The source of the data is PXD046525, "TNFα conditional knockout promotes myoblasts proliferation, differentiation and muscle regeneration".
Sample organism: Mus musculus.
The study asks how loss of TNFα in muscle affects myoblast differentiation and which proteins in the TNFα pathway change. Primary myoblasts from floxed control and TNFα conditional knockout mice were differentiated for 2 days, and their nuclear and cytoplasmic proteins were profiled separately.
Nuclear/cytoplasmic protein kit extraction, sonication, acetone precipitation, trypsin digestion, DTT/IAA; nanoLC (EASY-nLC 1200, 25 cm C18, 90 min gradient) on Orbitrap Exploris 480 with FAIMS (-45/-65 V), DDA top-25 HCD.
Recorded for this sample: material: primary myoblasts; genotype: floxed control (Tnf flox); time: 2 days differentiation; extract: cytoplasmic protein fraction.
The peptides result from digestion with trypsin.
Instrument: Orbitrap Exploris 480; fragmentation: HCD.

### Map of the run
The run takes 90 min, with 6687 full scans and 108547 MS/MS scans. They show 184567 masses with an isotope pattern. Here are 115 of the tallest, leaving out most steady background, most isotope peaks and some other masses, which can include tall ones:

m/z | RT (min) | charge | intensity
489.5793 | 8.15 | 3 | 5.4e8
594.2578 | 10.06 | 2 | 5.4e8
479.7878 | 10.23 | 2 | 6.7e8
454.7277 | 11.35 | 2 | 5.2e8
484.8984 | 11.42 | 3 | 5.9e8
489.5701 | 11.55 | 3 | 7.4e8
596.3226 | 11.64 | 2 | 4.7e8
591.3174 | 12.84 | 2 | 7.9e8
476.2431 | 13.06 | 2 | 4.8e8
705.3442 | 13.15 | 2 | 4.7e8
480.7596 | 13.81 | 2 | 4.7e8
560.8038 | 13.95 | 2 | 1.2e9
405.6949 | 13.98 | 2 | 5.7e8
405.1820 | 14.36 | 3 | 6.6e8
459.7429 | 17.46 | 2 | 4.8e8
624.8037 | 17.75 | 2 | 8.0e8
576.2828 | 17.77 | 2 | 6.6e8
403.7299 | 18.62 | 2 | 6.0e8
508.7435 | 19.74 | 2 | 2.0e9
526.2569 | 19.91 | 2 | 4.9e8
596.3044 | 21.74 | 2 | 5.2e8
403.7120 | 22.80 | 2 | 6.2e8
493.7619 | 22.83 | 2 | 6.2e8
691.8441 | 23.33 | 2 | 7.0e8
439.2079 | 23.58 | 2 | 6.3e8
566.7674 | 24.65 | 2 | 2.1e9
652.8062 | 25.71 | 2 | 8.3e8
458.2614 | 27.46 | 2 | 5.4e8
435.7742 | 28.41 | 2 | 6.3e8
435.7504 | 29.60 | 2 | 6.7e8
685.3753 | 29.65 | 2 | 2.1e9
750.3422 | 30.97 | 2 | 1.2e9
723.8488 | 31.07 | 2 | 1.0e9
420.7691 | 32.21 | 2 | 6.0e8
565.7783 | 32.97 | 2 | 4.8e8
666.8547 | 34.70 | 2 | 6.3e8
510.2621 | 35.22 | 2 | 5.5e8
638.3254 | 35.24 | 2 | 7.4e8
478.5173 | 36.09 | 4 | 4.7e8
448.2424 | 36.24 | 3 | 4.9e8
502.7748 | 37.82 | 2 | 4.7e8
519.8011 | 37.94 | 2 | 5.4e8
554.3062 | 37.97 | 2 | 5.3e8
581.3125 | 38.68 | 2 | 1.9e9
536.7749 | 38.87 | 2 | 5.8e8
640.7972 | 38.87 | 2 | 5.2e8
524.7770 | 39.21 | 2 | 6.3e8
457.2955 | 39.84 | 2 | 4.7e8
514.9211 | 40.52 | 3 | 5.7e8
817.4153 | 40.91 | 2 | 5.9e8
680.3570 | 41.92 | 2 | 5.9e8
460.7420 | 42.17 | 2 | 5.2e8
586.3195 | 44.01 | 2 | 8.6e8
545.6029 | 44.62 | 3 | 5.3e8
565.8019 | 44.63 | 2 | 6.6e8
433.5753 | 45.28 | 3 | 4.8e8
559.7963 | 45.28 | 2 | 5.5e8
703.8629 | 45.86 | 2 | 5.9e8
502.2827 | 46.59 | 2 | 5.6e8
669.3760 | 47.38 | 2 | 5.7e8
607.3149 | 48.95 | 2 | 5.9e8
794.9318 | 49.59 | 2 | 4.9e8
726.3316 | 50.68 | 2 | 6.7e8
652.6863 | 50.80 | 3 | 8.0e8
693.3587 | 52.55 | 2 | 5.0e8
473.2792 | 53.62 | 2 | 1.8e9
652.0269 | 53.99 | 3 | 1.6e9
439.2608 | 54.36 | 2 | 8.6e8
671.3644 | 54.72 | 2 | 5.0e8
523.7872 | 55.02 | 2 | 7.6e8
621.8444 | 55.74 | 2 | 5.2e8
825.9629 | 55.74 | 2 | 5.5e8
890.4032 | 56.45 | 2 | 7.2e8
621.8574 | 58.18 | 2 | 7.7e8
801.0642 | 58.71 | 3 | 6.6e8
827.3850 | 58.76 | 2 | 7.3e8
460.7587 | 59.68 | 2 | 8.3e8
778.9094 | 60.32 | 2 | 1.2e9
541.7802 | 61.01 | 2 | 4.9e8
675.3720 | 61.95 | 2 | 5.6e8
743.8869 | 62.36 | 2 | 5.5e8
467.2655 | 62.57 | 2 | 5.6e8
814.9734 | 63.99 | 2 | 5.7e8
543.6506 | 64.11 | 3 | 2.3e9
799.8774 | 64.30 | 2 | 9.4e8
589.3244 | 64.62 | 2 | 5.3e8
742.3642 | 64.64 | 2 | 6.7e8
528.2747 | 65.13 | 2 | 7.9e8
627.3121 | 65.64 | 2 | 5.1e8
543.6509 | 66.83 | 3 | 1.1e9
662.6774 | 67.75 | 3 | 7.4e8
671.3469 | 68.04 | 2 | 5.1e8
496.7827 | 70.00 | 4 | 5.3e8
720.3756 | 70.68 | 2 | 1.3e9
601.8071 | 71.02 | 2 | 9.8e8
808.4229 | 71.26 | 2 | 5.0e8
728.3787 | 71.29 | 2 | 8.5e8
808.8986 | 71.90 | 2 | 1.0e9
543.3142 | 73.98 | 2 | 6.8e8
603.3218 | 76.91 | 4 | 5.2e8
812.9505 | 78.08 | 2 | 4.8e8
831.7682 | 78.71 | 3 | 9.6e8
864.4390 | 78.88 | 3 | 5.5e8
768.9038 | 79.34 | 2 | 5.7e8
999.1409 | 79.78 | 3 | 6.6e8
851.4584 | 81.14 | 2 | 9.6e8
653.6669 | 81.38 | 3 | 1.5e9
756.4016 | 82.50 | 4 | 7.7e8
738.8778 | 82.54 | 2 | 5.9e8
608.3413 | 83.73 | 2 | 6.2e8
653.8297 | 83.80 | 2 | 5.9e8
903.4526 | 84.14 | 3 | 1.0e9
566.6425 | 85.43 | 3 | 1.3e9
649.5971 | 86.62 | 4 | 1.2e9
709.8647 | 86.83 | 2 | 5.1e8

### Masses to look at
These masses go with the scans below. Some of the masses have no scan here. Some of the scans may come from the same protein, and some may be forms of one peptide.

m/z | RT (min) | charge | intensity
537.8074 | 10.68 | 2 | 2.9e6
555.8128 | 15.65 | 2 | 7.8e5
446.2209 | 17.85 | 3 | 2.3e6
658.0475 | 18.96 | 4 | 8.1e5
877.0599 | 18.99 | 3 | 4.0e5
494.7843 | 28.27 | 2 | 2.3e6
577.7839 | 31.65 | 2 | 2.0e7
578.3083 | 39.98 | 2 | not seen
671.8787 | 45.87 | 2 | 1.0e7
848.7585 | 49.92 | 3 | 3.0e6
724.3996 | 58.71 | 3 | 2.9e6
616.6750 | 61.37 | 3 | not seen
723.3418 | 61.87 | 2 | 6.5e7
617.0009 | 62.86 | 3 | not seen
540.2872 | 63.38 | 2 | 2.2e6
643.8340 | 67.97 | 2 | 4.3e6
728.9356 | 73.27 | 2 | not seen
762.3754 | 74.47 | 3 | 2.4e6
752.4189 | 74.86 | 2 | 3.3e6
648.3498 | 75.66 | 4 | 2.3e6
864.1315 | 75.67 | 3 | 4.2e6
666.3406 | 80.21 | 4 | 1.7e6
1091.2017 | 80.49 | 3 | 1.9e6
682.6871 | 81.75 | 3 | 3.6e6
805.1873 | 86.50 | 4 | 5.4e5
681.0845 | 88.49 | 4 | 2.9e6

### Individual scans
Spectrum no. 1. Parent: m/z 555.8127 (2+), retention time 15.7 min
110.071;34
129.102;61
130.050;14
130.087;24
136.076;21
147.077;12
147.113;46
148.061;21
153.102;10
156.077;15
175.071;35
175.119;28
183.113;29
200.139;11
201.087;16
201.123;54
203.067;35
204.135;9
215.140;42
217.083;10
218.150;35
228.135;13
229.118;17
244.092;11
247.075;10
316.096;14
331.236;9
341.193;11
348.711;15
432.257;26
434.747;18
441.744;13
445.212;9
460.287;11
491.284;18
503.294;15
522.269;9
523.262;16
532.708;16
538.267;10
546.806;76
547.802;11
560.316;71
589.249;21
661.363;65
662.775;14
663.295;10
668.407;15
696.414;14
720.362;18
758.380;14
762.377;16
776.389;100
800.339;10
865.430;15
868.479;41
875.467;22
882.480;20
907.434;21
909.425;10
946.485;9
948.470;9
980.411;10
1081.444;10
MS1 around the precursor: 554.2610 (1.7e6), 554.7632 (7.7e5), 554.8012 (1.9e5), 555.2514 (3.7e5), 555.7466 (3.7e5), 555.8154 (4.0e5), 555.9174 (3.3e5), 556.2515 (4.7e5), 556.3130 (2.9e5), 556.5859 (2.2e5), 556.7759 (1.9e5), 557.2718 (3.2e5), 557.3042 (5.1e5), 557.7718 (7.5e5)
Candidates, best first:
#1 ELAEHTVIAK [99%]
Protein: Threonine--tRNA ligase 2, cytoplasmic (Tars3, Q8BLY2)
Peak annotations: [(110.07, "Imm-H"), (129.10, "y1-H2O"), (130.09, "y1-NH3"), (147.11, "y1"), (200.14, "y2-H2O"), (201.12, "y2-NH3"), (215.14, "a2"), (218.15, "y2"), (331.24, "y3"), (434.75, "y8++"), (491.28, "y9++"), (546.81, "parent-H2O++"), (668.41, "y6"), (762.38, "b7-H2O"), (868.48, "y8"), (875.47, "b8-H2O")]

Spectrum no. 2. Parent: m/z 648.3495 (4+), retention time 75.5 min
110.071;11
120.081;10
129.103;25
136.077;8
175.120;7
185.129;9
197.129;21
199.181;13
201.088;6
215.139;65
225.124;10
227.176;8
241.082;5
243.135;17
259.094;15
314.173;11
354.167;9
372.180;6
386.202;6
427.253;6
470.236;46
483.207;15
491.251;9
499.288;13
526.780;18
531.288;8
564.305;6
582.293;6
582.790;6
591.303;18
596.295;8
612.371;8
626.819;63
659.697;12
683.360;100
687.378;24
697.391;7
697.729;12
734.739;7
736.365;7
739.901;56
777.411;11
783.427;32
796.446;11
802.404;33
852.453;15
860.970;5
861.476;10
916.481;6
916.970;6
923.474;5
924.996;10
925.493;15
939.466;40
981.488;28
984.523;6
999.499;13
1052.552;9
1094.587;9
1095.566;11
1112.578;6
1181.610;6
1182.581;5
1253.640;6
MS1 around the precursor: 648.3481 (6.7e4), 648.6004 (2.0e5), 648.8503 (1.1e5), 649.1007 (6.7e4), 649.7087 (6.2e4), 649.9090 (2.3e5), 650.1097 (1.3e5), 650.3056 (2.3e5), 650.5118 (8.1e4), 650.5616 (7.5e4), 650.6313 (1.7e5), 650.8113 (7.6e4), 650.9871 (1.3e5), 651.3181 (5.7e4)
Candidates, best first:
#1 EIEELKQELILAEIHN(+0.98)GVEQVR [99%]
Protein: Aminoacyl tRNA synthase complex-interacting multifunctional protein 1 (Aimp1, P31230)
Peak annotations: [(110.07, "Imm-H"), (175.12, "y1"), (185.13, "internal LA"), (199.18, "internal LI-CO"), (201.09, "internal AE"), (215.14, "a2"), (225.12, "b2-H2O"), (227.18, "internal LI"), (241.08, "internal EE-H2O"), (243.14, "b2"), (259.09, "internal EE"), (314.17, "internal LAE"), (354.17, "b3-H2O"), (372.18, "b3"), (386.20, "internal KQE"), (427.25, "internal ILAE"), (470.24, "y8++"), (483.21, "b4-H2O"), (491.25, "b8-H2O++"), (499.29, "internal ELKQ"), (526.78, "y9++"), (531.29, "y4"), (582.29, "y10-H2O++"), (582.79, "y10-NH3++"), (591.30, "y10++"), (596.30, "b5-H2O"), (626.82, "y11++"), (659.70, "y17+++"), (683.36, "y12++"), (687.38, "y6"), (697.39, "y18+++"), (697.73, "y18+++ 13C"), (739.90, "y13++"), (783.43, "y20+++"), (796.45, "y14++"), (802.40, "y7"), (852.45, "b7-H2O"), (860.97, "y15++"), (861.48, "y15++ 13C"), (916.48, "y16-NH3++"), (925.00, "y16++"), (925.49, "y16++ 13C"), (939.47, "y8"), (981.49, "b8-H2O"), (999.50, "b8"), (1052.55, "y9"), (1094.59, "b9-H2O"), (1095.57, "b9-NH3"), (1112.58, "b9"), (1181.61, "y10")]

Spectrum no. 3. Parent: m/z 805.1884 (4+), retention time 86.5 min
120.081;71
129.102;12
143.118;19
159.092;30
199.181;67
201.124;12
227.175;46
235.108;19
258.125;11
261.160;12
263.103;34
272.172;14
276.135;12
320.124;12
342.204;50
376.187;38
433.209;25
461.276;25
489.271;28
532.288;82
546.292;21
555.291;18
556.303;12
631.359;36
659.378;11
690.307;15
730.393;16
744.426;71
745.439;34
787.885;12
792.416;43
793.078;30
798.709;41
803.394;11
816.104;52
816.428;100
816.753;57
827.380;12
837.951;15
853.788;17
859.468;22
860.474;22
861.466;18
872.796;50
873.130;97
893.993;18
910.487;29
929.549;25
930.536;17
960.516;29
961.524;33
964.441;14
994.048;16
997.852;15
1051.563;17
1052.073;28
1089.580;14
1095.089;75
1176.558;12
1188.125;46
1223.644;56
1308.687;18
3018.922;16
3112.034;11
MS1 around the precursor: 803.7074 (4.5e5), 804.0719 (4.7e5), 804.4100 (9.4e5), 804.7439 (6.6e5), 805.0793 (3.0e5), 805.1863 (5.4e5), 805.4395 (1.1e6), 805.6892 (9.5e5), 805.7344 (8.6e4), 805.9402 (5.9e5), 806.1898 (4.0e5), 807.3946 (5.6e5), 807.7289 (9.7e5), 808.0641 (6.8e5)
Candidates, best first:
#1 ILDFLGIAWSDTVLHHEDLIGKPGGVSLSK [90%]
Protein: Protein-tyrosine sulfotransferase 2 (Tpst2, O88856)
Peak annotations: [(120.08, "Imm-F"), (129.10, "y1-H2O"), (159.09, "Imm-W"), (199.18, "a2"), (201.12, "internal TV"), (227.18, "b2"), (235.11, "internal DF-CO"), (258.13, "internal AW"), (261.16, "internal FL"), (263.10, "internal DF"), (342.20, "b3"), (376.19, "internal LDF"), (433.21, "internal DFLG"), (461.28, "a4"), (489.27, "b4"), (659.38, "b6"), (730.39, "y21+++"), (744.43, "y8"), (792.42, "y22+++"), (816.10, "y23+++"), (853.79, "y24+++"), (872.80, "y25+++"), (873.13, "y25+++ 13C"), (893.99, "y17++"), (910.49, "y26+++"), (929.55, "y10"), (994.05, "y19++"), (997.85, "y28+++"), (1051.56, "y20++"), (1052.07, "y20++ 13C"), (1095.09, "y21++"), (1188.13, "y22++"), (1223.64, "y23++"), (1308.69, "y25++")]

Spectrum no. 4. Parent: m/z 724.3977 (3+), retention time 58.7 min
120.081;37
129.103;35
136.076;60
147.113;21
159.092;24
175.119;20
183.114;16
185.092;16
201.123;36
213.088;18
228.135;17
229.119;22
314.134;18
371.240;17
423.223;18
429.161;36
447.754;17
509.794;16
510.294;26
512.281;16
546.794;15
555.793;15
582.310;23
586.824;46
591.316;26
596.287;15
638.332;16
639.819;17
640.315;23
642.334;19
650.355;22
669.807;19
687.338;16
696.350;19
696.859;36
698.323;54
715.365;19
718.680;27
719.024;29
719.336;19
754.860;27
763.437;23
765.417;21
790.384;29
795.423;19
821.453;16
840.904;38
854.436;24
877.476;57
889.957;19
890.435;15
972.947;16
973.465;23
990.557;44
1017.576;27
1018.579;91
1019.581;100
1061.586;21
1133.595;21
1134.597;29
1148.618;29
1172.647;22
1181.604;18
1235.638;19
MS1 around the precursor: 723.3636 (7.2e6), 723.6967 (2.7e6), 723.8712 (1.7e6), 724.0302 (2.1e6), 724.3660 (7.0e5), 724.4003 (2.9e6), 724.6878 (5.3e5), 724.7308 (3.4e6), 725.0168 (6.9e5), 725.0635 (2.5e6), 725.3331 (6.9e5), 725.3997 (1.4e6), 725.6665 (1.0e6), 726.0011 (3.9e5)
Candidates, best first:
#1 KKPAPATEAESALNLNLFEK [99%]
Protein: ATP-dependent RNA helicase DHX29 (Dhx29, Q6PGC1)
Peak annotations: [(120.08, "Imm-F"), (129.10, "b2++"), (147.11, "y1"), (423.22, "y3"), (447.75, "b9++"), (512.28, "b10++"), (546.79, "b11-H2O++"), (555.79, "b11++"), (582.31, "b12-H2O++"), (591.32, "b12++"), (650.36, "y5"), (696.35, "b14-NH3++"), (763.44, "y6"), (877.48, "y7"), (990.56, "y8"), (1061.59, "y9"), (1148.62, "y10"), (1181.60, "b12")]

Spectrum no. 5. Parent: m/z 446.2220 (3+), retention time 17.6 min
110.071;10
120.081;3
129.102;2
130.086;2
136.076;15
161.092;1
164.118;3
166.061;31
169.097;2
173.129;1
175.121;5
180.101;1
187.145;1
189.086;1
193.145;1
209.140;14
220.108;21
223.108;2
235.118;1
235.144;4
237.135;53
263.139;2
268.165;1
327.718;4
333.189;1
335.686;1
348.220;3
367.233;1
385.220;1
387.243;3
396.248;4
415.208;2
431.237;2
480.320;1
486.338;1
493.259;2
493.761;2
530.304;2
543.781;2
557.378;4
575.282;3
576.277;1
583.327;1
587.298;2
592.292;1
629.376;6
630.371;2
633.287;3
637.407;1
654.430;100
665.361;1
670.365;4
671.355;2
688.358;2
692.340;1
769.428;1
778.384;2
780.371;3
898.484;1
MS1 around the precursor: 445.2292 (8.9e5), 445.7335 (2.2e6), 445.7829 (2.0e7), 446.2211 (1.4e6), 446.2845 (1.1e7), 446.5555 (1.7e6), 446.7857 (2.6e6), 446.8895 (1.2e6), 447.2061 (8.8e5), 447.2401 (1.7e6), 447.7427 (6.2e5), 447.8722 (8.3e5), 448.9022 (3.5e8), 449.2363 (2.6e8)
Candidates, best first:
#1 YSTSEVSHLSAR [90%]
Protein: Discoidin, CUB and LCCL domain-containing protein 2 (Dcbld2, Q91ZV3)
Peak annotations: [(110.07, "Imm-H"), (136.08, "Imm-Y"), (175.12, "y1"), (223.11, "a2"), (333.19, "y3"), (335.69, "y6++"), (385.22, "y7++"), (493.26, "y9++"), (493.76, "y9++ 13C"), (543.78, "y10++"), (583.33, "y5"), (587.30, "y11++"), (670.37, "y6"), (769.43, "y7"), (898.48, "y8")]

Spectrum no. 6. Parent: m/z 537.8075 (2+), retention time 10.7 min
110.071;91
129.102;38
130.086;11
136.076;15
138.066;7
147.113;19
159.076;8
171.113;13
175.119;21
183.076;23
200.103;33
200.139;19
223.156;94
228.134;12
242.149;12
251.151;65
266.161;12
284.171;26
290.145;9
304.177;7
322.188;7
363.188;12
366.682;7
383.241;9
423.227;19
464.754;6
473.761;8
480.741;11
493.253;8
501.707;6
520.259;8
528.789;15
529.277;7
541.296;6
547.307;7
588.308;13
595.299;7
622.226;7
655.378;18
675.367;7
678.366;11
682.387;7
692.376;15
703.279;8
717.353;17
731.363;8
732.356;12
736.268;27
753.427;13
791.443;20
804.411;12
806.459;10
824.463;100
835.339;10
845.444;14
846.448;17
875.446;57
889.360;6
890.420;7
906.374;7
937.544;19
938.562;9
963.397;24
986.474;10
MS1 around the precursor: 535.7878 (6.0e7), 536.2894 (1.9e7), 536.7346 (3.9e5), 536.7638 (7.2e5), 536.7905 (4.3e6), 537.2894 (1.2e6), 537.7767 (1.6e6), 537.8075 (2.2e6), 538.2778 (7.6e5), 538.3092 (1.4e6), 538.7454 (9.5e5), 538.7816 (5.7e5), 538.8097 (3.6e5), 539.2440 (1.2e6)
Candidates, best first:
#1 HIAAAVEVHK [99%]
Protein: Fumarate hydratase, mitochondrial (Fh, P97807)
Peak annotations: [(110.07, "Imm-H"), (129.10, "y1-H2O"), (130.09, "y1-NH3"), (147.11, "y1"), (171.11, "internal AV"), (223.16, "a2"), (242.15, "internal AAV"), (251.15, "b2"), (266.16, "y2-H2O"), (284.17, "y2"), (304.18, "b3-H2O"), (322.19, "b3"), (383.24, "y3"), (464.75, "b9++"), (682.39, "y6"), (692.38, "b7"), (753.43, "y7"), (791.44, "b8"), (806.46, "y8-H2O"), (824.46, "y8"), (937.54, "y9")]

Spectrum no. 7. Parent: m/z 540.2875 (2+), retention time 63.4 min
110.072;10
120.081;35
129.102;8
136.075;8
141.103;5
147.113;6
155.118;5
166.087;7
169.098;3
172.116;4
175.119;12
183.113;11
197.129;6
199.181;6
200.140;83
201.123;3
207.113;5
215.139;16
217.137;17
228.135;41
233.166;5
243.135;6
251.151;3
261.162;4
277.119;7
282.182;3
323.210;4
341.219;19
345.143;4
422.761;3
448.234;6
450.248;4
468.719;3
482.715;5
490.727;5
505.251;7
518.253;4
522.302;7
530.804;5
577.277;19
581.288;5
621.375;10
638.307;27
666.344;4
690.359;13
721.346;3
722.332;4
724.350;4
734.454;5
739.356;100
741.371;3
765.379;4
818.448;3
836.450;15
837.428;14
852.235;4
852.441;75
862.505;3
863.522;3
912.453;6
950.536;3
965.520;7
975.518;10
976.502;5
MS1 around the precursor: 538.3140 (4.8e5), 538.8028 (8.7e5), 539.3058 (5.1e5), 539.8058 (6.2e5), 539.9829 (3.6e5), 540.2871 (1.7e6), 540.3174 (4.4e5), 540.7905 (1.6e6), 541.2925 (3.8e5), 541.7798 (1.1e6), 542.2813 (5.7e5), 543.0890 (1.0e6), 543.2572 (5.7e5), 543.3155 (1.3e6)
Candidates, best first: unidentified

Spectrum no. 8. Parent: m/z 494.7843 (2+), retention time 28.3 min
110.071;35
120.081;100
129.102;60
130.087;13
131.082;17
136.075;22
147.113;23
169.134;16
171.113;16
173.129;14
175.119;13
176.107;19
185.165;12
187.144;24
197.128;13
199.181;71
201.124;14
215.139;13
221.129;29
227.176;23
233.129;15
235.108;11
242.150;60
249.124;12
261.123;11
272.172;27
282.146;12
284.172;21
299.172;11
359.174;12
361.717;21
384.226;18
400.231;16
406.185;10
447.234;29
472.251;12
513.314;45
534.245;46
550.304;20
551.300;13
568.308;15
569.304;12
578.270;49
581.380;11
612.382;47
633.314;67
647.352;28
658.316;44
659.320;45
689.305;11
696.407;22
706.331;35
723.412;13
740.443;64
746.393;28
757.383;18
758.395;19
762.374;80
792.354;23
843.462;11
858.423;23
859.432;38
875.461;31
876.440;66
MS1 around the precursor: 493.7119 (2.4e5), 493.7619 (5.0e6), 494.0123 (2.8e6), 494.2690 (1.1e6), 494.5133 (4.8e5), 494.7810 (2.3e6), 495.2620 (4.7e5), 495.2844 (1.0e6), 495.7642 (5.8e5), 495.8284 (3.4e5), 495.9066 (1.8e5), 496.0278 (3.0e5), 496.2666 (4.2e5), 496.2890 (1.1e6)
Candidates, best first:
#1 FTQVLQPR [99%]
Protein: Discoidin, CUB and LCCL domain-containing protein 2 (Dcbld2, Q91ZV3)
Peak annotations: [(120.08, "Imm-F"), (175.12, "y1"), (221.13, "a2"), (249.12, "b2"), (272.17, "y2"), (359.17, "b3-H2O"), (400.23, "y3"), (513.31, "y4"), (612.38, "y5"), (723.41, "y6-NH3"), (740.44, "y6")]

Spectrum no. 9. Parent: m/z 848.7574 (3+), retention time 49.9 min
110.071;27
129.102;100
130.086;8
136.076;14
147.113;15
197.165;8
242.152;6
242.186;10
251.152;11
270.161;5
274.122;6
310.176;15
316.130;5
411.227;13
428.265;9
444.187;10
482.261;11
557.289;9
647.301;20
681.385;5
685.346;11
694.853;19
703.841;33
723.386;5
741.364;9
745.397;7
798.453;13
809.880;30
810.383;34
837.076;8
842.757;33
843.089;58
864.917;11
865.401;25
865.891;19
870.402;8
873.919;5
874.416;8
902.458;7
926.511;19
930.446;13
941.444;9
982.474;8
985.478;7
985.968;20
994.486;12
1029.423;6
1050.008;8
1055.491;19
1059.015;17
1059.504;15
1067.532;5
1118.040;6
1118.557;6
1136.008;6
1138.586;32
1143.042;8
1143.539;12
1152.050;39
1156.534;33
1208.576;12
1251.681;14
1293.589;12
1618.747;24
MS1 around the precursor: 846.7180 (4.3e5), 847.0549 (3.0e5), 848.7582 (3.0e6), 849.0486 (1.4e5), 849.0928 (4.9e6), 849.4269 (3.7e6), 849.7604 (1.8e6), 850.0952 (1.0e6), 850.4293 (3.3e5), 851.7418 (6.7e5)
Candidates, best first:
#1 KIWEQIQPDLHTNAEC(+57.02)VATYK [99%]
Protein: Aminoacyl tRNA synthase complex-interacting multifunctional protein 1 (Aimp1, P31230)
Peak annotations: [(110.07, "Imm-H"), (129.10, "y1-H2O"), (130.09, "y1-NH3"), (136.08, "Imm-Y"), (147.11, "y1"), (242.15, "internal QI"), (242.19, "b2"), (251.15, "internal LH"), (310.18, "y2"), (316.13, "internal WE"), (411.23, "y3"), (428.27, "b3"), (444.19, "internal WEQ"), (482.26, "y4"), (647.30, "y11++"), (703.84, "y12++"), (741.36, "y6"), (745.40, "b12++"), (798.45, "b6"), (809.88, "y14++"), (810.38, "y14++ 13C"), (842.76, "parent-H2O+++"), (843.09, "parent-NH3+++"), (864.92, "y15-H2O++"), (865.40, "y15-NH3++"), (870.40, "y7"), (873.92, "y15++"), (874.42, "y15++ 13C"), (902.46, "b15++"), (926.51, "b7"), (930.45, "y16++"), (941.44, "y8"), (982.47, "b16++"), (985.48, "y17-H2O++"), (985.97, "y17-NH3++"), (994.49, "y17++"), (1050.01, "y18-H2O++"), (1055.49, "y9"), (1059.02, "y18++"), (1067.53, "b18++"), (1118.04, "b19++"), (1138.59, "b9"), (1143.04, "y19-H2O++"), (1143.54, "y19-NH3++"), (1152.05, "y19++"), (1156.53, "y10"), (1208.58, "y20++"), (1251.68, "b10"), (1293.59, "y11"), (1618.75, "y14")]

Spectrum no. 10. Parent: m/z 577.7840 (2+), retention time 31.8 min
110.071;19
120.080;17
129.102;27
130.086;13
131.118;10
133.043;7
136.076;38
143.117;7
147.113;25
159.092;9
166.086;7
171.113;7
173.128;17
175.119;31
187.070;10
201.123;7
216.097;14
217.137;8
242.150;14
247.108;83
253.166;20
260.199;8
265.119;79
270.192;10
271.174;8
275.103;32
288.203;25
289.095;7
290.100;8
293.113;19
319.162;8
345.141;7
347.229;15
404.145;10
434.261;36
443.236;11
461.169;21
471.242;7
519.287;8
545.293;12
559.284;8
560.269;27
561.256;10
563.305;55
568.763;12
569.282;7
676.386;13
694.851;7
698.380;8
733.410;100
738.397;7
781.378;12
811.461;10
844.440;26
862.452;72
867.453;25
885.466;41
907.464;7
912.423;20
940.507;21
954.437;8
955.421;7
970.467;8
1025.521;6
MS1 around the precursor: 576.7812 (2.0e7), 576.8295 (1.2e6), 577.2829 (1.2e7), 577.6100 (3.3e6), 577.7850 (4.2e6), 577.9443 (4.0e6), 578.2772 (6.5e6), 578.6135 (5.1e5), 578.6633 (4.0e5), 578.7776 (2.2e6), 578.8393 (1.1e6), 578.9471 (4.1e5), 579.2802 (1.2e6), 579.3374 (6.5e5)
Candidates, best first:
#1 EYEGLESSLK [99%]
Protein: Melanoma inhibitory activity protein 2 (Mia2, Q91ZV0)
Peak annotations: [(129.10, "y1-H2O"), (130.09, "y1-NH3"), (136.08, "Imm-Y"), (143.12, "internal GL-CO"), (147.11, "y1"), (171.11, "internal GL"), (173.13, "internal SL-CO"), (187.07, "internal EG"), (201.12, "internal SL"), (260.20, "y2"), (265.12, "a2"), (275.10, "b2-H2O"), (293.11, "b2"), (347.23, "y3"), (404.15, "b3-H2O"), (434.26, "y4"), (461.17, "b4-H2O"), (545.29, "y5-H2O"), (563.31, "y5"), (676.39, "y6"), (733.41, "y7"), (844.44, "y8-H2O"), (862.45, "y8"), (1025.52, "y9")]

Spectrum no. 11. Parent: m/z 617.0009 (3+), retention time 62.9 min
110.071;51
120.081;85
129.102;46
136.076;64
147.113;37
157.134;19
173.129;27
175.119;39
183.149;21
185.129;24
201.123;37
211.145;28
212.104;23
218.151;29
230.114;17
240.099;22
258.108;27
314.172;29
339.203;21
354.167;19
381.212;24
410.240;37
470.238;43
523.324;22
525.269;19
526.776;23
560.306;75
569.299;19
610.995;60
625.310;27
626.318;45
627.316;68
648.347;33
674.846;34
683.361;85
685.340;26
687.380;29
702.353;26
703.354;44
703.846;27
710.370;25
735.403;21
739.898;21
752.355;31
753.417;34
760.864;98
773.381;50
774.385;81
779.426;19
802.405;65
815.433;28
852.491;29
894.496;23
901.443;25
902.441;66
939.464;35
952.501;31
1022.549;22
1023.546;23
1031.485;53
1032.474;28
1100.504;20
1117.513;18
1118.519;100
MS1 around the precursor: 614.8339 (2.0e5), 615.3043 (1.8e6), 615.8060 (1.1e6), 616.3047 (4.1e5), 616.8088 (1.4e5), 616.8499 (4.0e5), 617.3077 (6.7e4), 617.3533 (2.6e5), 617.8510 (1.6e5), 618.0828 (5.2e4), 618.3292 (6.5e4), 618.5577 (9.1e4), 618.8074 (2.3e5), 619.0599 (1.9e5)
Compared with scan 2, this peptide measures about 741.39 Da lighter. The peaks in common include scan 2's y1, y6, y7, y8, y8++, y9++, y12++ and y13++. Moved by the same mass: that scan's b8 to 258.11 (b2 here).
Candidates, best first:
#1 QELILAEIHN(+0.98)GVEQVR [99%]
Protein: Aminoacyl tRNA synthase complex-interacting multifunctional protein 1 (Aimp1, P31230)
Peak annotations: [(110.07, "Imm-H"), (175.12, "y1"), (230.11, "a2"), (240.10, "b2-H2O"), (258.11, "b2"), (314.17, "internal LAE"), (354.17, "b3-NH3"), (470.24, "y8++"), (526.78, "y9++"), (611.00, "parent-H2O+++"), (674.85, "y12-NH3++"), (683.36, "y12++"), (687.38, "y6"), (739.90, "y13++"), (779.43, "b7-H2O"), (802.41, "y7"), (939.46, "y8")]

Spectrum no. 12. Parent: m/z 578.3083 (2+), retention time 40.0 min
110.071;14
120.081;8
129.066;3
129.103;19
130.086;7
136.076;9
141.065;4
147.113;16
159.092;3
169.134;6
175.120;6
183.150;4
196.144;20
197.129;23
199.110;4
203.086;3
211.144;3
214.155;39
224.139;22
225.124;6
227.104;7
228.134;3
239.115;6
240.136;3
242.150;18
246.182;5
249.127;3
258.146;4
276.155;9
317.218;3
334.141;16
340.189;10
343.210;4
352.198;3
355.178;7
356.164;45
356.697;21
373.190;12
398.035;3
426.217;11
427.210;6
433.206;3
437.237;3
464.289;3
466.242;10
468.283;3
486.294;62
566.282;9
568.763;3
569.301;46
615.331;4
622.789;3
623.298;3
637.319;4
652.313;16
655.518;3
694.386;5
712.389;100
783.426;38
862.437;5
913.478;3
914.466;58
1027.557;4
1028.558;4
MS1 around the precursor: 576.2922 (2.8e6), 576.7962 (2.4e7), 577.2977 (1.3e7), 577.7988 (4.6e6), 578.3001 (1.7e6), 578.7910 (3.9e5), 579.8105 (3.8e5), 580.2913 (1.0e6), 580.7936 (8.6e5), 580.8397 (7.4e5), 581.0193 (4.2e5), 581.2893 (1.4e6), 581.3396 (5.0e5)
Candidates, best first:
#1 QLMAPEPLEK [99%]
Protein: Cytochrome c oxidase assembly protein COX19 (Cox19, Q8K0C8)
Peak annotations: [(129.10, "y1-H2O"), (130.09, "y1-NH3"), (147.11, "y1"), (183.15, "internal PL-CO"), (199.11, "internal PE-CO"), (203.09, "internal MA"), (211.14, "internal PL"), (214.16, "a2"), (224.14, "b2-H2O"), (225.12, "b2-NH3"), (227.10, "internal PE"), (242.15, "b2"), (258.15, "y2-H2O"), (276.16, "y2"), (340.19, "internal EPL"), (355.18, "b3-H2O"), (356.16, "b3-NH3"), (356.70, "y6++"), (373.19, "b3"), (426.22, "b4-H2O"), (437.24, "internal PEPL"), (468.28, "y4-H2O"), (486.29, "y4"), (566.28, "internal PEPLE"), (569.30, "parent-H2O++"), (615.33, "y5"), (652.31, "b6-H2O"), (712.39, "y6"), (783.43, "y7"), (914.47, "y8"), (1027.56, "y9"), (1028.56, "y9 13C")]

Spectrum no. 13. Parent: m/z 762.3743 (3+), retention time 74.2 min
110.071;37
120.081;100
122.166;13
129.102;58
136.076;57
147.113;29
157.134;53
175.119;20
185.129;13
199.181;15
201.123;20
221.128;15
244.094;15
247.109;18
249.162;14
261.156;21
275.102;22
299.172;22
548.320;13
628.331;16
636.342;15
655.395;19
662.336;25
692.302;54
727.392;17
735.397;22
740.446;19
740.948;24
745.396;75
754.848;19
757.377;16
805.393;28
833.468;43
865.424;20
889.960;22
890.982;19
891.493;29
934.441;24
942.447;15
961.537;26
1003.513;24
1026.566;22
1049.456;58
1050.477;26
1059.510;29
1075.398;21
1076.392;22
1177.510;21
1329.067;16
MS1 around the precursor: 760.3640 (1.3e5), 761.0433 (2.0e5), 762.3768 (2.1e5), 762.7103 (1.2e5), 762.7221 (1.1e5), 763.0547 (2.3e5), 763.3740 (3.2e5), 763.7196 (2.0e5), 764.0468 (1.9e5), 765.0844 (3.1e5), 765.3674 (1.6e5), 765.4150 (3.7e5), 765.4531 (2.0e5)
Candidates, best first:
#1 KKPDITFMFQDEIEDC(+57.02)LR [90%]
Protein: E3 UFM1-protein ligase 1 (Ufl1, Q8CCJ3)
Peak annotations: [(120.08, "Imm-F"), (129.10, "b2++"), (175.12, "y1"), (692.30, "y5"), (805.39, "y6"), (934.44, "y7"), (961.54, "b8"), (1049.46, "y8"), (1177.51, "y9")]

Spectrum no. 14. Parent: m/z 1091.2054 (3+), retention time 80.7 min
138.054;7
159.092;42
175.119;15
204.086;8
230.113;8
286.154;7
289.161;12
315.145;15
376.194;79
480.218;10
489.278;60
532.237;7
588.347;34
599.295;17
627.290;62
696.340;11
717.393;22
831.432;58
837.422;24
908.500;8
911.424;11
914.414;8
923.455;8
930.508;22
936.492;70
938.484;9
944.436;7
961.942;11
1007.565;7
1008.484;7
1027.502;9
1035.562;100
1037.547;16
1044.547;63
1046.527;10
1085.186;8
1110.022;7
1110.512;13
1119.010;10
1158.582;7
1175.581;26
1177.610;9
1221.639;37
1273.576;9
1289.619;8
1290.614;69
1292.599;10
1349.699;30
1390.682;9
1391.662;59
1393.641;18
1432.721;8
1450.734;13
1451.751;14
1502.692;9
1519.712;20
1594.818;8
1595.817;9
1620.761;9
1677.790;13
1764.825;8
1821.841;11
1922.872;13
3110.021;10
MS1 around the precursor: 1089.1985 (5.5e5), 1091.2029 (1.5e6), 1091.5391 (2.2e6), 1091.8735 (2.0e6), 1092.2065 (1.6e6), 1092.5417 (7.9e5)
Candidates, best first:
#1 LNDHFPLVVWQTGSGTQTN(+0.98)MNVNEVISNR [99%]
Protein: Fumarate hydratase, mitochondrial (Fh, P97807)
Peak annotations: [(159.09, "Imm-W"), (175.12, "y1"), (230.11, "internal QT"), (286.15, "internal VW"), (289.16, "y2"), (315.15, "internal WQ"), (376.19, "y3"), (480.22, "b4"), (489.28, "y4"), (588.35, "y5"), (599.30, "a5"), (627.29, "b5"), (696.34, "y12++"), (717.39, "y6"), (831.43, "y7"), (837.42, "b7"), (908.50, "a8"), (911.42, "y17++"), (930.51, "y8"), (936.49, "b8"), (961.94, "y18++"), (1007.57, "a9"), (1027.50, "y9-NH3"), (1035.56, "b9"), (1044.55, "y9"), (1085.19, "parent-H2O+++"), (1110.02, "y20-H2O++"), (1110.51, "y20-NH3++"), (1119.01, "y20++"), (1175.58, "y10"), (1221.64, "b10"), (1273.58, "y11-NH3"), (1290.61, "y11"), (1349.70, "b11"), (1391.66, "y12"), (1432.72, "b12-H2O"), (1450.73, "b12"), (1502.69, "y13-NH3"), (1519.71, "y13"), (1594.82, "b14"), (1595.82, "b14 13C"), (1620.76, "y14"), (1677.79, "y15"), (1764.83, "y16"), (1821.84, "y17"), (1922.87, "y18")]

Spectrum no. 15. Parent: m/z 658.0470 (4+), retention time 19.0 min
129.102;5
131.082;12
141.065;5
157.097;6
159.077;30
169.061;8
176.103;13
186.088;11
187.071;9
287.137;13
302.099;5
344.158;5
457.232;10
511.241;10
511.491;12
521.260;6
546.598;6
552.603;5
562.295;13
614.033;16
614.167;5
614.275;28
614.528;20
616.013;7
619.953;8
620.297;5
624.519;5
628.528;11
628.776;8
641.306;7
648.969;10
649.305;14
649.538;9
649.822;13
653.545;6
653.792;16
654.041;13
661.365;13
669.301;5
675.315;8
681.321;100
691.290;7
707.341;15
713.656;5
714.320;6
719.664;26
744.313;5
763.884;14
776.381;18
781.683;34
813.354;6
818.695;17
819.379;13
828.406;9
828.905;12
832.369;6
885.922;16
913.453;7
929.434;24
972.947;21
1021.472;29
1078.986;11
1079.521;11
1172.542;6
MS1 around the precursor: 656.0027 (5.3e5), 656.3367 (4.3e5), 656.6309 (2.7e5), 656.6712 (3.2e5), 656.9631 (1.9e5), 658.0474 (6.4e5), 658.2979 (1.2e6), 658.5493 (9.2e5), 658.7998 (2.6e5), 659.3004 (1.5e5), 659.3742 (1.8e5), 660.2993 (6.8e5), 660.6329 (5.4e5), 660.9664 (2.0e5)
Candidates, best first:
#1 TGQGEDPSSDELDKEQHDVTNATR [99%]
Protein: E3 UFM1-protein ligase 1 (Ufl1, Q8CCJ3)
Peak annotations: [(131.08, "a2"), (141.07, "b2-H2O"), (159.08, "b2"), (169.06, "internal GE-H2O"), (186.09, "internal GQ"), (187.07, "internal GE"), (287.14, "b3"), (302.10, "internal GED"), (344.16, "b4"), (457.23, "y8++"), (521.26, "y9++"), (552.60, "y14+++"), (562.30, "y5"), (619.95, "y16+++"), (641.31, "y11-NH3++"), (648.97, "y17+++"), (649.31, "y17+++ 13C"), (649.82, "y11++"), (653.55, "parent-H2O++++"), (653.79, "parent-NH3++++"), (654.04, "parent-NH3++++ 13C"), (661.37, "y6"), (681.32, "y18+++"), (707.34, "y12++"), (719.66, "y19+++"), (763.88, "y13++"), (776.38, "y7"), (781.68, "y21+++"), (828.41, "y14++"), (828.91, "y14++ 13C"), (885.92, "y15++"), (913.45, "y8"), (929.43, "y16++"), (972.95, "y17++"), (1021.47, "y18++"), (1078.99, "y19++")]

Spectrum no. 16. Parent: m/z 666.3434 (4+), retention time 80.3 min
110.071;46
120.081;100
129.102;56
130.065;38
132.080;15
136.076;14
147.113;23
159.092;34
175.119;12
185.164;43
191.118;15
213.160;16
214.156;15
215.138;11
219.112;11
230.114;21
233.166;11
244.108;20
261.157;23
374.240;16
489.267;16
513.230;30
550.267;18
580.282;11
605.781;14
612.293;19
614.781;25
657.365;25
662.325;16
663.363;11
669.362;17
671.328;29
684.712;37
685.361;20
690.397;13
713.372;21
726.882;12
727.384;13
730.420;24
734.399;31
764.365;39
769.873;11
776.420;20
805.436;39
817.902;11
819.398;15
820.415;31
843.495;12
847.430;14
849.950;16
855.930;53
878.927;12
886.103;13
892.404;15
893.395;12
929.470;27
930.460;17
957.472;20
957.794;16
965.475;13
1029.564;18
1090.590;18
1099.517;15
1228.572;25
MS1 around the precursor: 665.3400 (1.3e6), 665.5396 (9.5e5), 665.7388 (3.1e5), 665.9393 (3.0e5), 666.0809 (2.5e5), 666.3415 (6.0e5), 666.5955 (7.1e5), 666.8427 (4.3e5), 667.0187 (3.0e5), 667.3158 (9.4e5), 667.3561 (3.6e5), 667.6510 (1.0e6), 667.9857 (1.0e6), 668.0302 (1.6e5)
Candidates, best first:
#1 KPGPPWAAFATDEHQWLQIDLNK [99%]
Protein: Discoidin, CUB and LCCL domain-containing protein 2 (Dcbld2, Q91ZV3)
Peak annotations: [(110.07, "Imm-H"), (120.08, "Imm-F"), (129.10, "y1-H2O"), (147.11, "y1"), (159.09, "Imm-W"), (261.16, "y2"), (374.24, "y3"), (489.27, "y4"), (663.36, "b6"), (730.42, "y6"), (734.40, "b7"), (805.44, "b8"), (820.42, "y13++"), (843.50, "y7"), (855.93, "y14++"), (929.47, "y15++"), (1029.56, "y8")]

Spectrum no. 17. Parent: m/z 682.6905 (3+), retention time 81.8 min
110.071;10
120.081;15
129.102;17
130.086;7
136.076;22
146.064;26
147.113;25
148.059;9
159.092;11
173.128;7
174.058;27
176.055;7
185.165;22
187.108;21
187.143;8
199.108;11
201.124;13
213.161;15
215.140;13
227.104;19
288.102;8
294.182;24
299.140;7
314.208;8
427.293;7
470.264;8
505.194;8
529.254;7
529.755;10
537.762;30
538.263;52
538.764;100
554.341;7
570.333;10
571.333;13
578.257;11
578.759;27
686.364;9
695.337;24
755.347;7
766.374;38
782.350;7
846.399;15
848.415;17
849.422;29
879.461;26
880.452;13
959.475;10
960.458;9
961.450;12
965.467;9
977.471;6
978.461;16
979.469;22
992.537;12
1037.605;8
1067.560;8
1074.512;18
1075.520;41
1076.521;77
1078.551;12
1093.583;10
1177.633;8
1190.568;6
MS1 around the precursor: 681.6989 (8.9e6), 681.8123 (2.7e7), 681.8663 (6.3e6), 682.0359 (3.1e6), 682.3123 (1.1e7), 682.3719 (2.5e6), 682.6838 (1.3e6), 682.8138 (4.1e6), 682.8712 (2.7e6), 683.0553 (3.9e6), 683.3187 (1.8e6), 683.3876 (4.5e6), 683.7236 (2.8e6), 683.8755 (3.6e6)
Candidates, best first:
#1 ITFDAFPGEPDKELNPKK [30%]
Protein: Aminoacyl tRNA synthase complex-interacting multifunctional protein 1 (Aimp1, P31230), if the peptide is right
Peak annotations: [(120.08, "Imm-F"), (129.10, "y1-H2O"), (130.09, "y1-NH3"), (147.11, "y1"), (187.14, "a2"), (215.14, "b2"), (695.34, "b6"), (849.42, "b8"), (960.46, "b9-H2O"), (978.46, "b9"), (1075.52, "b10")]

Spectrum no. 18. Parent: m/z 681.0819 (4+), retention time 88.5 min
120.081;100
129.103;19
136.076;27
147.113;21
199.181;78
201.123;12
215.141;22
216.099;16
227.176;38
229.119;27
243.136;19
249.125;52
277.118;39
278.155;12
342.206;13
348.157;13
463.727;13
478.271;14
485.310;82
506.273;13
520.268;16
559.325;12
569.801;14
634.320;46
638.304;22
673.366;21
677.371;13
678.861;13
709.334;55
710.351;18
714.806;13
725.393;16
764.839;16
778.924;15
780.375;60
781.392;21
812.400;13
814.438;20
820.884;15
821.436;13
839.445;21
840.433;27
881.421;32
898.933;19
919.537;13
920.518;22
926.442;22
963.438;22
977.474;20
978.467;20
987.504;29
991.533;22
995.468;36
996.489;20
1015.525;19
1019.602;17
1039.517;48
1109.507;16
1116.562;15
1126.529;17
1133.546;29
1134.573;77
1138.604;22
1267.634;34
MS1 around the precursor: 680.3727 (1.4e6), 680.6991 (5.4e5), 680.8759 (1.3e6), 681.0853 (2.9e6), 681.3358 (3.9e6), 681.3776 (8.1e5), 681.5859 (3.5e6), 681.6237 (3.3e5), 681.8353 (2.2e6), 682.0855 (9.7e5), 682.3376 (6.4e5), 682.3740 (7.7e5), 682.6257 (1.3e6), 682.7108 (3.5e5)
Candidates, best first:
#1 FEALAAHDALVELSGAMNTAAC(+57.02)SLMK [99%]
Protein: Fumarate hydratase, mitochondrial (Fh, P97807)
Peak annotations: [(120.08, "Imm-F"), (129.10, "y1-H2O"), (147.11, "y1"), (216.10, "internal SGA"), (249.13, "a2"), (277.12, "b2"), (278.16, "y2"), (342.21, "internal LVE"), (348.16, "b3"), (463.73, "b9++"), (478.27, "y4"), (520.27, "b10++"), (569.80, "b11++"), (634.32, "b12++"), (638.30, "y5"), (709.33, "y6"), (780.38, "y7"), (881.42, "y8"), (926.44, "b9"), (995.47, "y9"), (1039.52, "b10"), (1138.60, "b11"), (1267.63, "b12")]

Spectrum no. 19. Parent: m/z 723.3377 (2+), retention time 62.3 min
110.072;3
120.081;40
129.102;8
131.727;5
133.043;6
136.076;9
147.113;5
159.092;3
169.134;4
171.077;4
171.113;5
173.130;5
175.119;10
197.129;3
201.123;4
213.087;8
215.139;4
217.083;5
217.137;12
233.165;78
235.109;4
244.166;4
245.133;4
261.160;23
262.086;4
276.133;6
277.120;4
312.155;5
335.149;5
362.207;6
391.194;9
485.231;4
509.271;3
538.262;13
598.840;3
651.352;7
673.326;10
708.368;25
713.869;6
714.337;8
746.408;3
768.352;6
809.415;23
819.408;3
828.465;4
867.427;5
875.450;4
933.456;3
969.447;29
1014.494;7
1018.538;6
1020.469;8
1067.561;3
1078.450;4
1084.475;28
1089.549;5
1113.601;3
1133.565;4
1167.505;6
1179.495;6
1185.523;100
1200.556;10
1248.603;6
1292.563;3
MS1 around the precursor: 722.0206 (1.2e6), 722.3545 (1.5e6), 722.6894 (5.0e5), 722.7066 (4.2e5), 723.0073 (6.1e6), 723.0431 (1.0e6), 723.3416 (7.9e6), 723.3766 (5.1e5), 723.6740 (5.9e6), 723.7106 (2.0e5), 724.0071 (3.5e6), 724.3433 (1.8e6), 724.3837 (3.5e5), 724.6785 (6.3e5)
Candidates, best first:
#1 FITDC(+57.02)TGLFSER [90%]
Protein: E3 UFM1-protein ligase 1 (Ufl1, Q8CCJ3)
Peak annotations: [(120.08, "Imm-F"), (133.04, "Imm-C(cam)"), (171.11, "internal GL"), (175.12, "y1"), (197.13, "internal IT-H2O"), (215.14, "internal IT"), (217.08, "internal TD"), (233.17, "a2"), (235.11, "internal FS"), (261.16, "b2"), (262.09, "internal C(+57.02)T"), (362.21, "b3"), (391.19, "y3"), (485.23, "y8++"), (538.26, "y4"), (651.35, "y5"), (708.37, "y6"), (714.34, "parent-H2O++"), (809.42, "y7"), (969.45, "y8"), (1084.48, "y9"), (1167.51, "y10-H2O"), (1185.52, "y10")]

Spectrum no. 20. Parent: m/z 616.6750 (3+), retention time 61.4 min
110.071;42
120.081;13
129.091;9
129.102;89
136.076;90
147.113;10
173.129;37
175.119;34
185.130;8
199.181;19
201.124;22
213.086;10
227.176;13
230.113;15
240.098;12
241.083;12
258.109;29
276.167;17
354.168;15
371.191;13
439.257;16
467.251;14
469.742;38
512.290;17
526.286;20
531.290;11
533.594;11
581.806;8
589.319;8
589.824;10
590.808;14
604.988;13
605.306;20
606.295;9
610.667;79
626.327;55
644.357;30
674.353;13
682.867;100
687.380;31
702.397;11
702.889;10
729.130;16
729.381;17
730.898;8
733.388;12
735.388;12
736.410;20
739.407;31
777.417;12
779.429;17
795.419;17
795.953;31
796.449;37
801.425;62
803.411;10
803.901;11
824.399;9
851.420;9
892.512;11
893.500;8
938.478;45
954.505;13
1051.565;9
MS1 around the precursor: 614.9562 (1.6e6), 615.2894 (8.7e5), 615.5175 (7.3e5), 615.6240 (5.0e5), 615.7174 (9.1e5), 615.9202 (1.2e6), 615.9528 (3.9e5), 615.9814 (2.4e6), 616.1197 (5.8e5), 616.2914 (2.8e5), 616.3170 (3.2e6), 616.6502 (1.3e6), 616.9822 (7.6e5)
Compared with scan 11, this peptide measures about 0.98 Da lighter. The peaks in common include that scan's b2, y1 and y6. Shifted by that mass, divided by the ion's charge: that scan's y7 to 801.43, y8 to 938.48, y8++ to 469.74, y9++ to 526.29, y12++ to 682.87.
Candidates, best first:
#1 QELILAEIHNGVEQVR [90%]
Protein: Aminoacyl tRNA synthase complex-interacting multifunctional protein 1 (Aimp1, P31230)
Peak annotations: [(110.07, "Imm-H"), (175.12, "y1"), (185.13, "internal LA"), (199.18, "internal LI-CO"), (227.18, "internal LI"), (230.11, "a2"), (240.10, "b2-H2O"), (241.08, "b2-NH3"), (258.11, "b2"), (354.17, "b3-NH3"), (371.19, "b3"), (467.25, "b4-NH3"), (469.74, "y8++"), (526.29, "y9++"), (531.29, "y4"), (581.81, "y10-H2O++"), (590.81, "y10++"), (610.67, "parent-H2O+++"), (626.33, "y11++"), (674.35, "y12-NH3++"), (682.87, "y12++"), (687.38, "y6"), (730.90, "y13-NH3++"), (739.41, "y13++"), (779.43, "b7-H2O"), (795.95, "y14++"), (796.45, "y14++ 13C"), (801.43, "y7"), (892.51, "b8-H2O"), (893.50, "b8-NH3"), (938.48, "y8"), (1051.57, "y9")]

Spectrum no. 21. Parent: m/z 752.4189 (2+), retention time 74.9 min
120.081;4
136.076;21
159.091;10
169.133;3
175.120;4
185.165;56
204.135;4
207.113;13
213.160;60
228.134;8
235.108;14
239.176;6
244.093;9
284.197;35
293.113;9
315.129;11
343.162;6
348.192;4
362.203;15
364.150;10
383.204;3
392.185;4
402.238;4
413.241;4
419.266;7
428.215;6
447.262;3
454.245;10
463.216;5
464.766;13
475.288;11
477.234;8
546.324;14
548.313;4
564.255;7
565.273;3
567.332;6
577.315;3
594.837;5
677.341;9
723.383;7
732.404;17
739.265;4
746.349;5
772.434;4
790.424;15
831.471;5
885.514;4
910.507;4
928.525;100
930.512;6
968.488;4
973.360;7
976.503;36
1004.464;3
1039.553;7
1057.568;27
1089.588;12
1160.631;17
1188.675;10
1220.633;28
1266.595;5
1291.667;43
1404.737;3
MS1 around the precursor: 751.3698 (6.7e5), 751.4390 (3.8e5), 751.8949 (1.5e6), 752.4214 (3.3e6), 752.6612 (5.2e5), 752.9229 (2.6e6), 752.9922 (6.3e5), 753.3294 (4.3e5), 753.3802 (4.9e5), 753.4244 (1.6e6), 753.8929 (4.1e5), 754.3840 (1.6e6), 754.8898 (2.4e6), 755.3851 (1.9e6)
Candidates, best first:
#1 VLAMRQAWTKSGR [95%]
Protein: Protein-tyrosine sulfotransferase 2 (Tpst2, O88856)
Peak annotations: [(159.09, "Imm-W"), (175.12, "y1"), (185.17, "a2"), (213.16, "b2"), (284.20, "b3"), (447.26, "y4"), (548.31, "y5"), (1039.55, "b9-H2O"), (1057.57, "b9"), (1089.59, "y9"), (1220.63, "y10"), (1291.67, "y11"), (1404.74, "y12")]

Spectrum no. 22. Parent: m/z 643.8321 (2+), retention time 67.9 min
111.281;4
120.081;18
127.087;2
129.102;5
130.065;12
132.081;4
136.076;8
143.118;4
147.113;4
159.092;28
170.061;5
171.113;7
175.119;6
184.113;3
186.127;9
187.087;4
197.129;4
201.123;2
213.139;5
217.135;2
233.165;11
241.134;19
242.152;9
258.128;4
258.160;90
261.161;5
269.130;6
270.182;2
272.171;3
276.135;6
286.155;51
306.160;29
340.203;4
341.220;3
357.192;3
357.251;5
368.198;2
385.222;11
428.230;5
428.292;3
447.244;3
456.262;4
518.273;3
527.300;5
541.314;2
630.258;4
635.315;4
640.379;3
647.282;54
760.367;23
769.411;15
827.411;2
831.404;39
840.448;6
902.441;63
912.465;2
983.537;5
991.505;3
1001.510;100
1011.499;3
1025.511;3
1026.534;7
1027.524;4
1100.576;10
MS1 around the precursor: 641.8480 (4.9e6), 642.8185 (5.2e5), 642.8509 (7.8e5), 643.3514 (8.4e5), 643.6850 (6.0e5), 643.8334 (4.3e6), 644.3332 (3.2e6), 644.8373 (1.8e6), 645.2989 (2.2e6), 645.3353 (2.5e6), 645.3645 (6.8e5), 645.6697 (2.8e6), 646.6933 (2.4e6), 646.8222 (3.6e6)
Candidates, best first:
#1 WVVAALPEDMR [99%]
Protein: a variant or close relative of Melanoma inhibitory activity protein 2 (Mia2, Q91ZV0)
Peak annotations: [(143.12, "internal VA-CO"), (159.09, "Imm-W"), (171.11, "internal VA"), (175.12, "y1"), (242.15, "internal VAA"), (258.16, "a2"), (270.18, "internal VVA"), (286.16, "b2"), (306.16, "y2"), (341.22, "internal VVAA"), (385.22, "b3"), (456.26, "b4"), (527.30, "b5"), (630.26, "y5-NH3"), (635.32, "parent-NH3++"), (640.38, "b6"), (647.28, "y5"), (760.37, "y6"), (831.40, "y7"), (902.44, "y8"), (1001.51, "y9"), (1100.58, "y10")]

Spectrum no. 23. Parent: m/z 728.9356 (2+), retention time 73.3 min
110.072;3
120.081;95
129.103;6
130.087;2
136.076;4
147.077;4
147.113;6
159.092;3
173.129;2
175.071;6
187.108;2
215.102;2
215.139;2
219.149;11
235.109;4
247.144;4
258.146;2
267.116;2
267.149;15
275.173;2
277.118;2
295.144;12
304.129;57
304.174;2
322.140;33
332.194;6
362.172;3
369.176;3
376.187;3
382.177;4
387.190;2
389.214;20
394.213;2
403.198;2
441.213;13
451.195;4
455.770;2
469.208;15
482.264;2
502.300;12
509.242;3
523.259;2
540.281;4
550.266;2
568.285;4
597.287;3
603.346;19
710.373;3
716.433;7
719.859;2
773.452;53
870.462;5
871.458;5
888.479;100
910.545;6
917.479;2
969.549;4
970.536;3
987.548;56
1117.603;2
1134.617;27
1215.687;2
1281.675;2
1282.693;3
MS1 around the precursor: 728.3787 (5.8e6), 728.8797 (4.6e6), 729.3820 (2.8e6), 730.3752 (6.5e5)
Candidates, best first:
#1 KLALELSALIEEK [60%]
#2 RLLDLLEGLTGQK at M+1 [5%]
Protein: Melanoma inhibitory activity protein 2 (Mia2, Q91ZV0), if the peptide is right
Peak annotations under the best match: [(129.10, "y1-H2O"), (130.09, "y1-NH3"), (147.11, "y1"), (258.15, "y2-H2O"), (387.19, "y3-H2O"), (1215.69, "y11")]

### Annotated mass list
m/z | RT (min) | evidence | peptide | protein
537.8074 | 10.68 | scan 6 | HIAAAVEVHK | Fh
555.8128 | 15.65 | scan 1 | ELAEHTVIAK | Tars3
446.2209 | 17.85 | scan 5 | YSTSEVSHLSAR | Dcbld2
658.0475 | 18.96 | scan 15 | TGQGEDPSSDELDKEQHDVTNATR | Ufl1
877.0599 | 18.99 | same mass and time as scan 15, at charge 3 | TGQGEDPSSDELDKEQHDVTNATR | Ufl1
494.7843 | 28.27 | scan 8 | FTQVLQPR | Dcbld2
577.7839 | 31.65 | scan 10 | EYEGLESSLK | Mia2
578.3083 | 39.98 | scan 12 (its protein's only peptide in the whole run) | QLMAPEPLEK | Cox19 (rests on one peptide)
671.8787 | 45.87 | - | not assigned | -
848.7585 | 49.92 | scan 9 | KIWEQIQPDLHTNAEC(+57.02)VATYK | Aimp1
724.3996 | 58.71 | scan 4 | KKPAPATEAESALNLNLFEK | Dhx29
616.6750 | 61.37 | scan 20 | QELILAEIHNGVEQVR | Aimp1
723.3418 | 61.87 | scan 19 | FITDC(+57.02)TGLFSER | Ufl1
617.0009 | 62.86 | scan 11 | QELILAEIHN(+0.98)GVEQVR | Aimp1
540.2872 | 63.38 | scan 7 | not assigned | -
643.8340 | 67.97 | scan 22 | WVVAALPEDMR | a variant or close relative of Mia2
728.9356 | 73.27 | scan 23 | KLALELSALIEEK (uncertain) | Mia2, if the peptide is right
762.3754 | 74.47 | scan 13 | KKPDITFMFQDEIEDC(+57.02)LR | Ufl1
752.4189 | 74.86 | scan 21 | VLAMRQAWTKSGR | Tpst2
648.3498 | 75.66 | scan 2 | EIEELKQELILAEIHN(+0.98)GVEQVR | Aimp1
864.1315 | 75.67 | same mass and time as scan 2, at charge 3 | EIEELKQELILAEIHN(+0.98)GVEQVR | Aimp1
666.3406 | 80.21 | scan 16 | KPGPPWAAFATDEHQWLQIDLNK | Dcbld2
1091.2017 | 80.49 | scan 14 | LNDHFPLVVWQTGSGTQTN(+0.98)MNVNEVISNR | Fh
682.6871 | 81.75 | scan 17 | ITFDAFPGEPDKELNPKK (only a guess) | Aimp1, if the peptide is right
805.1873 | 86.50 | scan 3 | ILDFLGIAWSDTVLHHEDLIGKPGGVSLSK | Tpst2
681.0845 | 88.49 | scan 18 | FEALAAHDALVELSGAMNTAAC(+57.02)SLMK | Fh

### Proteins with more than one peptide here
- Scans 2, 9, 11 and 20: 3 peptides of Aminoacyl tRNA synthase complex-interacting multifunctional protein 1 (Aimp1, P31230). These scans cover residues 58-79 and 267-287 of its 310 residues. Scan 17 may belong here too.
- Scans 3 and 21: 2 peptides of Protein-tyrosine sulfotransferase 2 (Tpst2, O88856). These scans cover residues 105-117 and 251-280 of its 376 residues.
- Scans 5, 8 and 16: 3 peptides of Discoidin, CUB and LCCL domain-containing protein 2 (Dcbld2, Q91ZV3). These scans cover residues 332-354, 484-491 and 592-603 of its 769 residues.
- Scans 6, 14 and 18: 3 peptides of Fumarate hydratase, mitochondrial (Fh, P97807). These scans cover residues 129-157, 193-202 and 309-334 of its 507 residues.
- Scans 10 and 22: 2 peptides of Melanoma inhibitory activity protein 2 (Mia2, Q91ZV0) or of its close relatives. Scan 23 may belong here too.
- Scans 13, 15 and 19: 3 peptides of E3 UFM1-protein ligase 1 (Ufl1, Q8CCJ3). These scans cover residues 368-379, 470-487 and 745-768 of its 793 residues.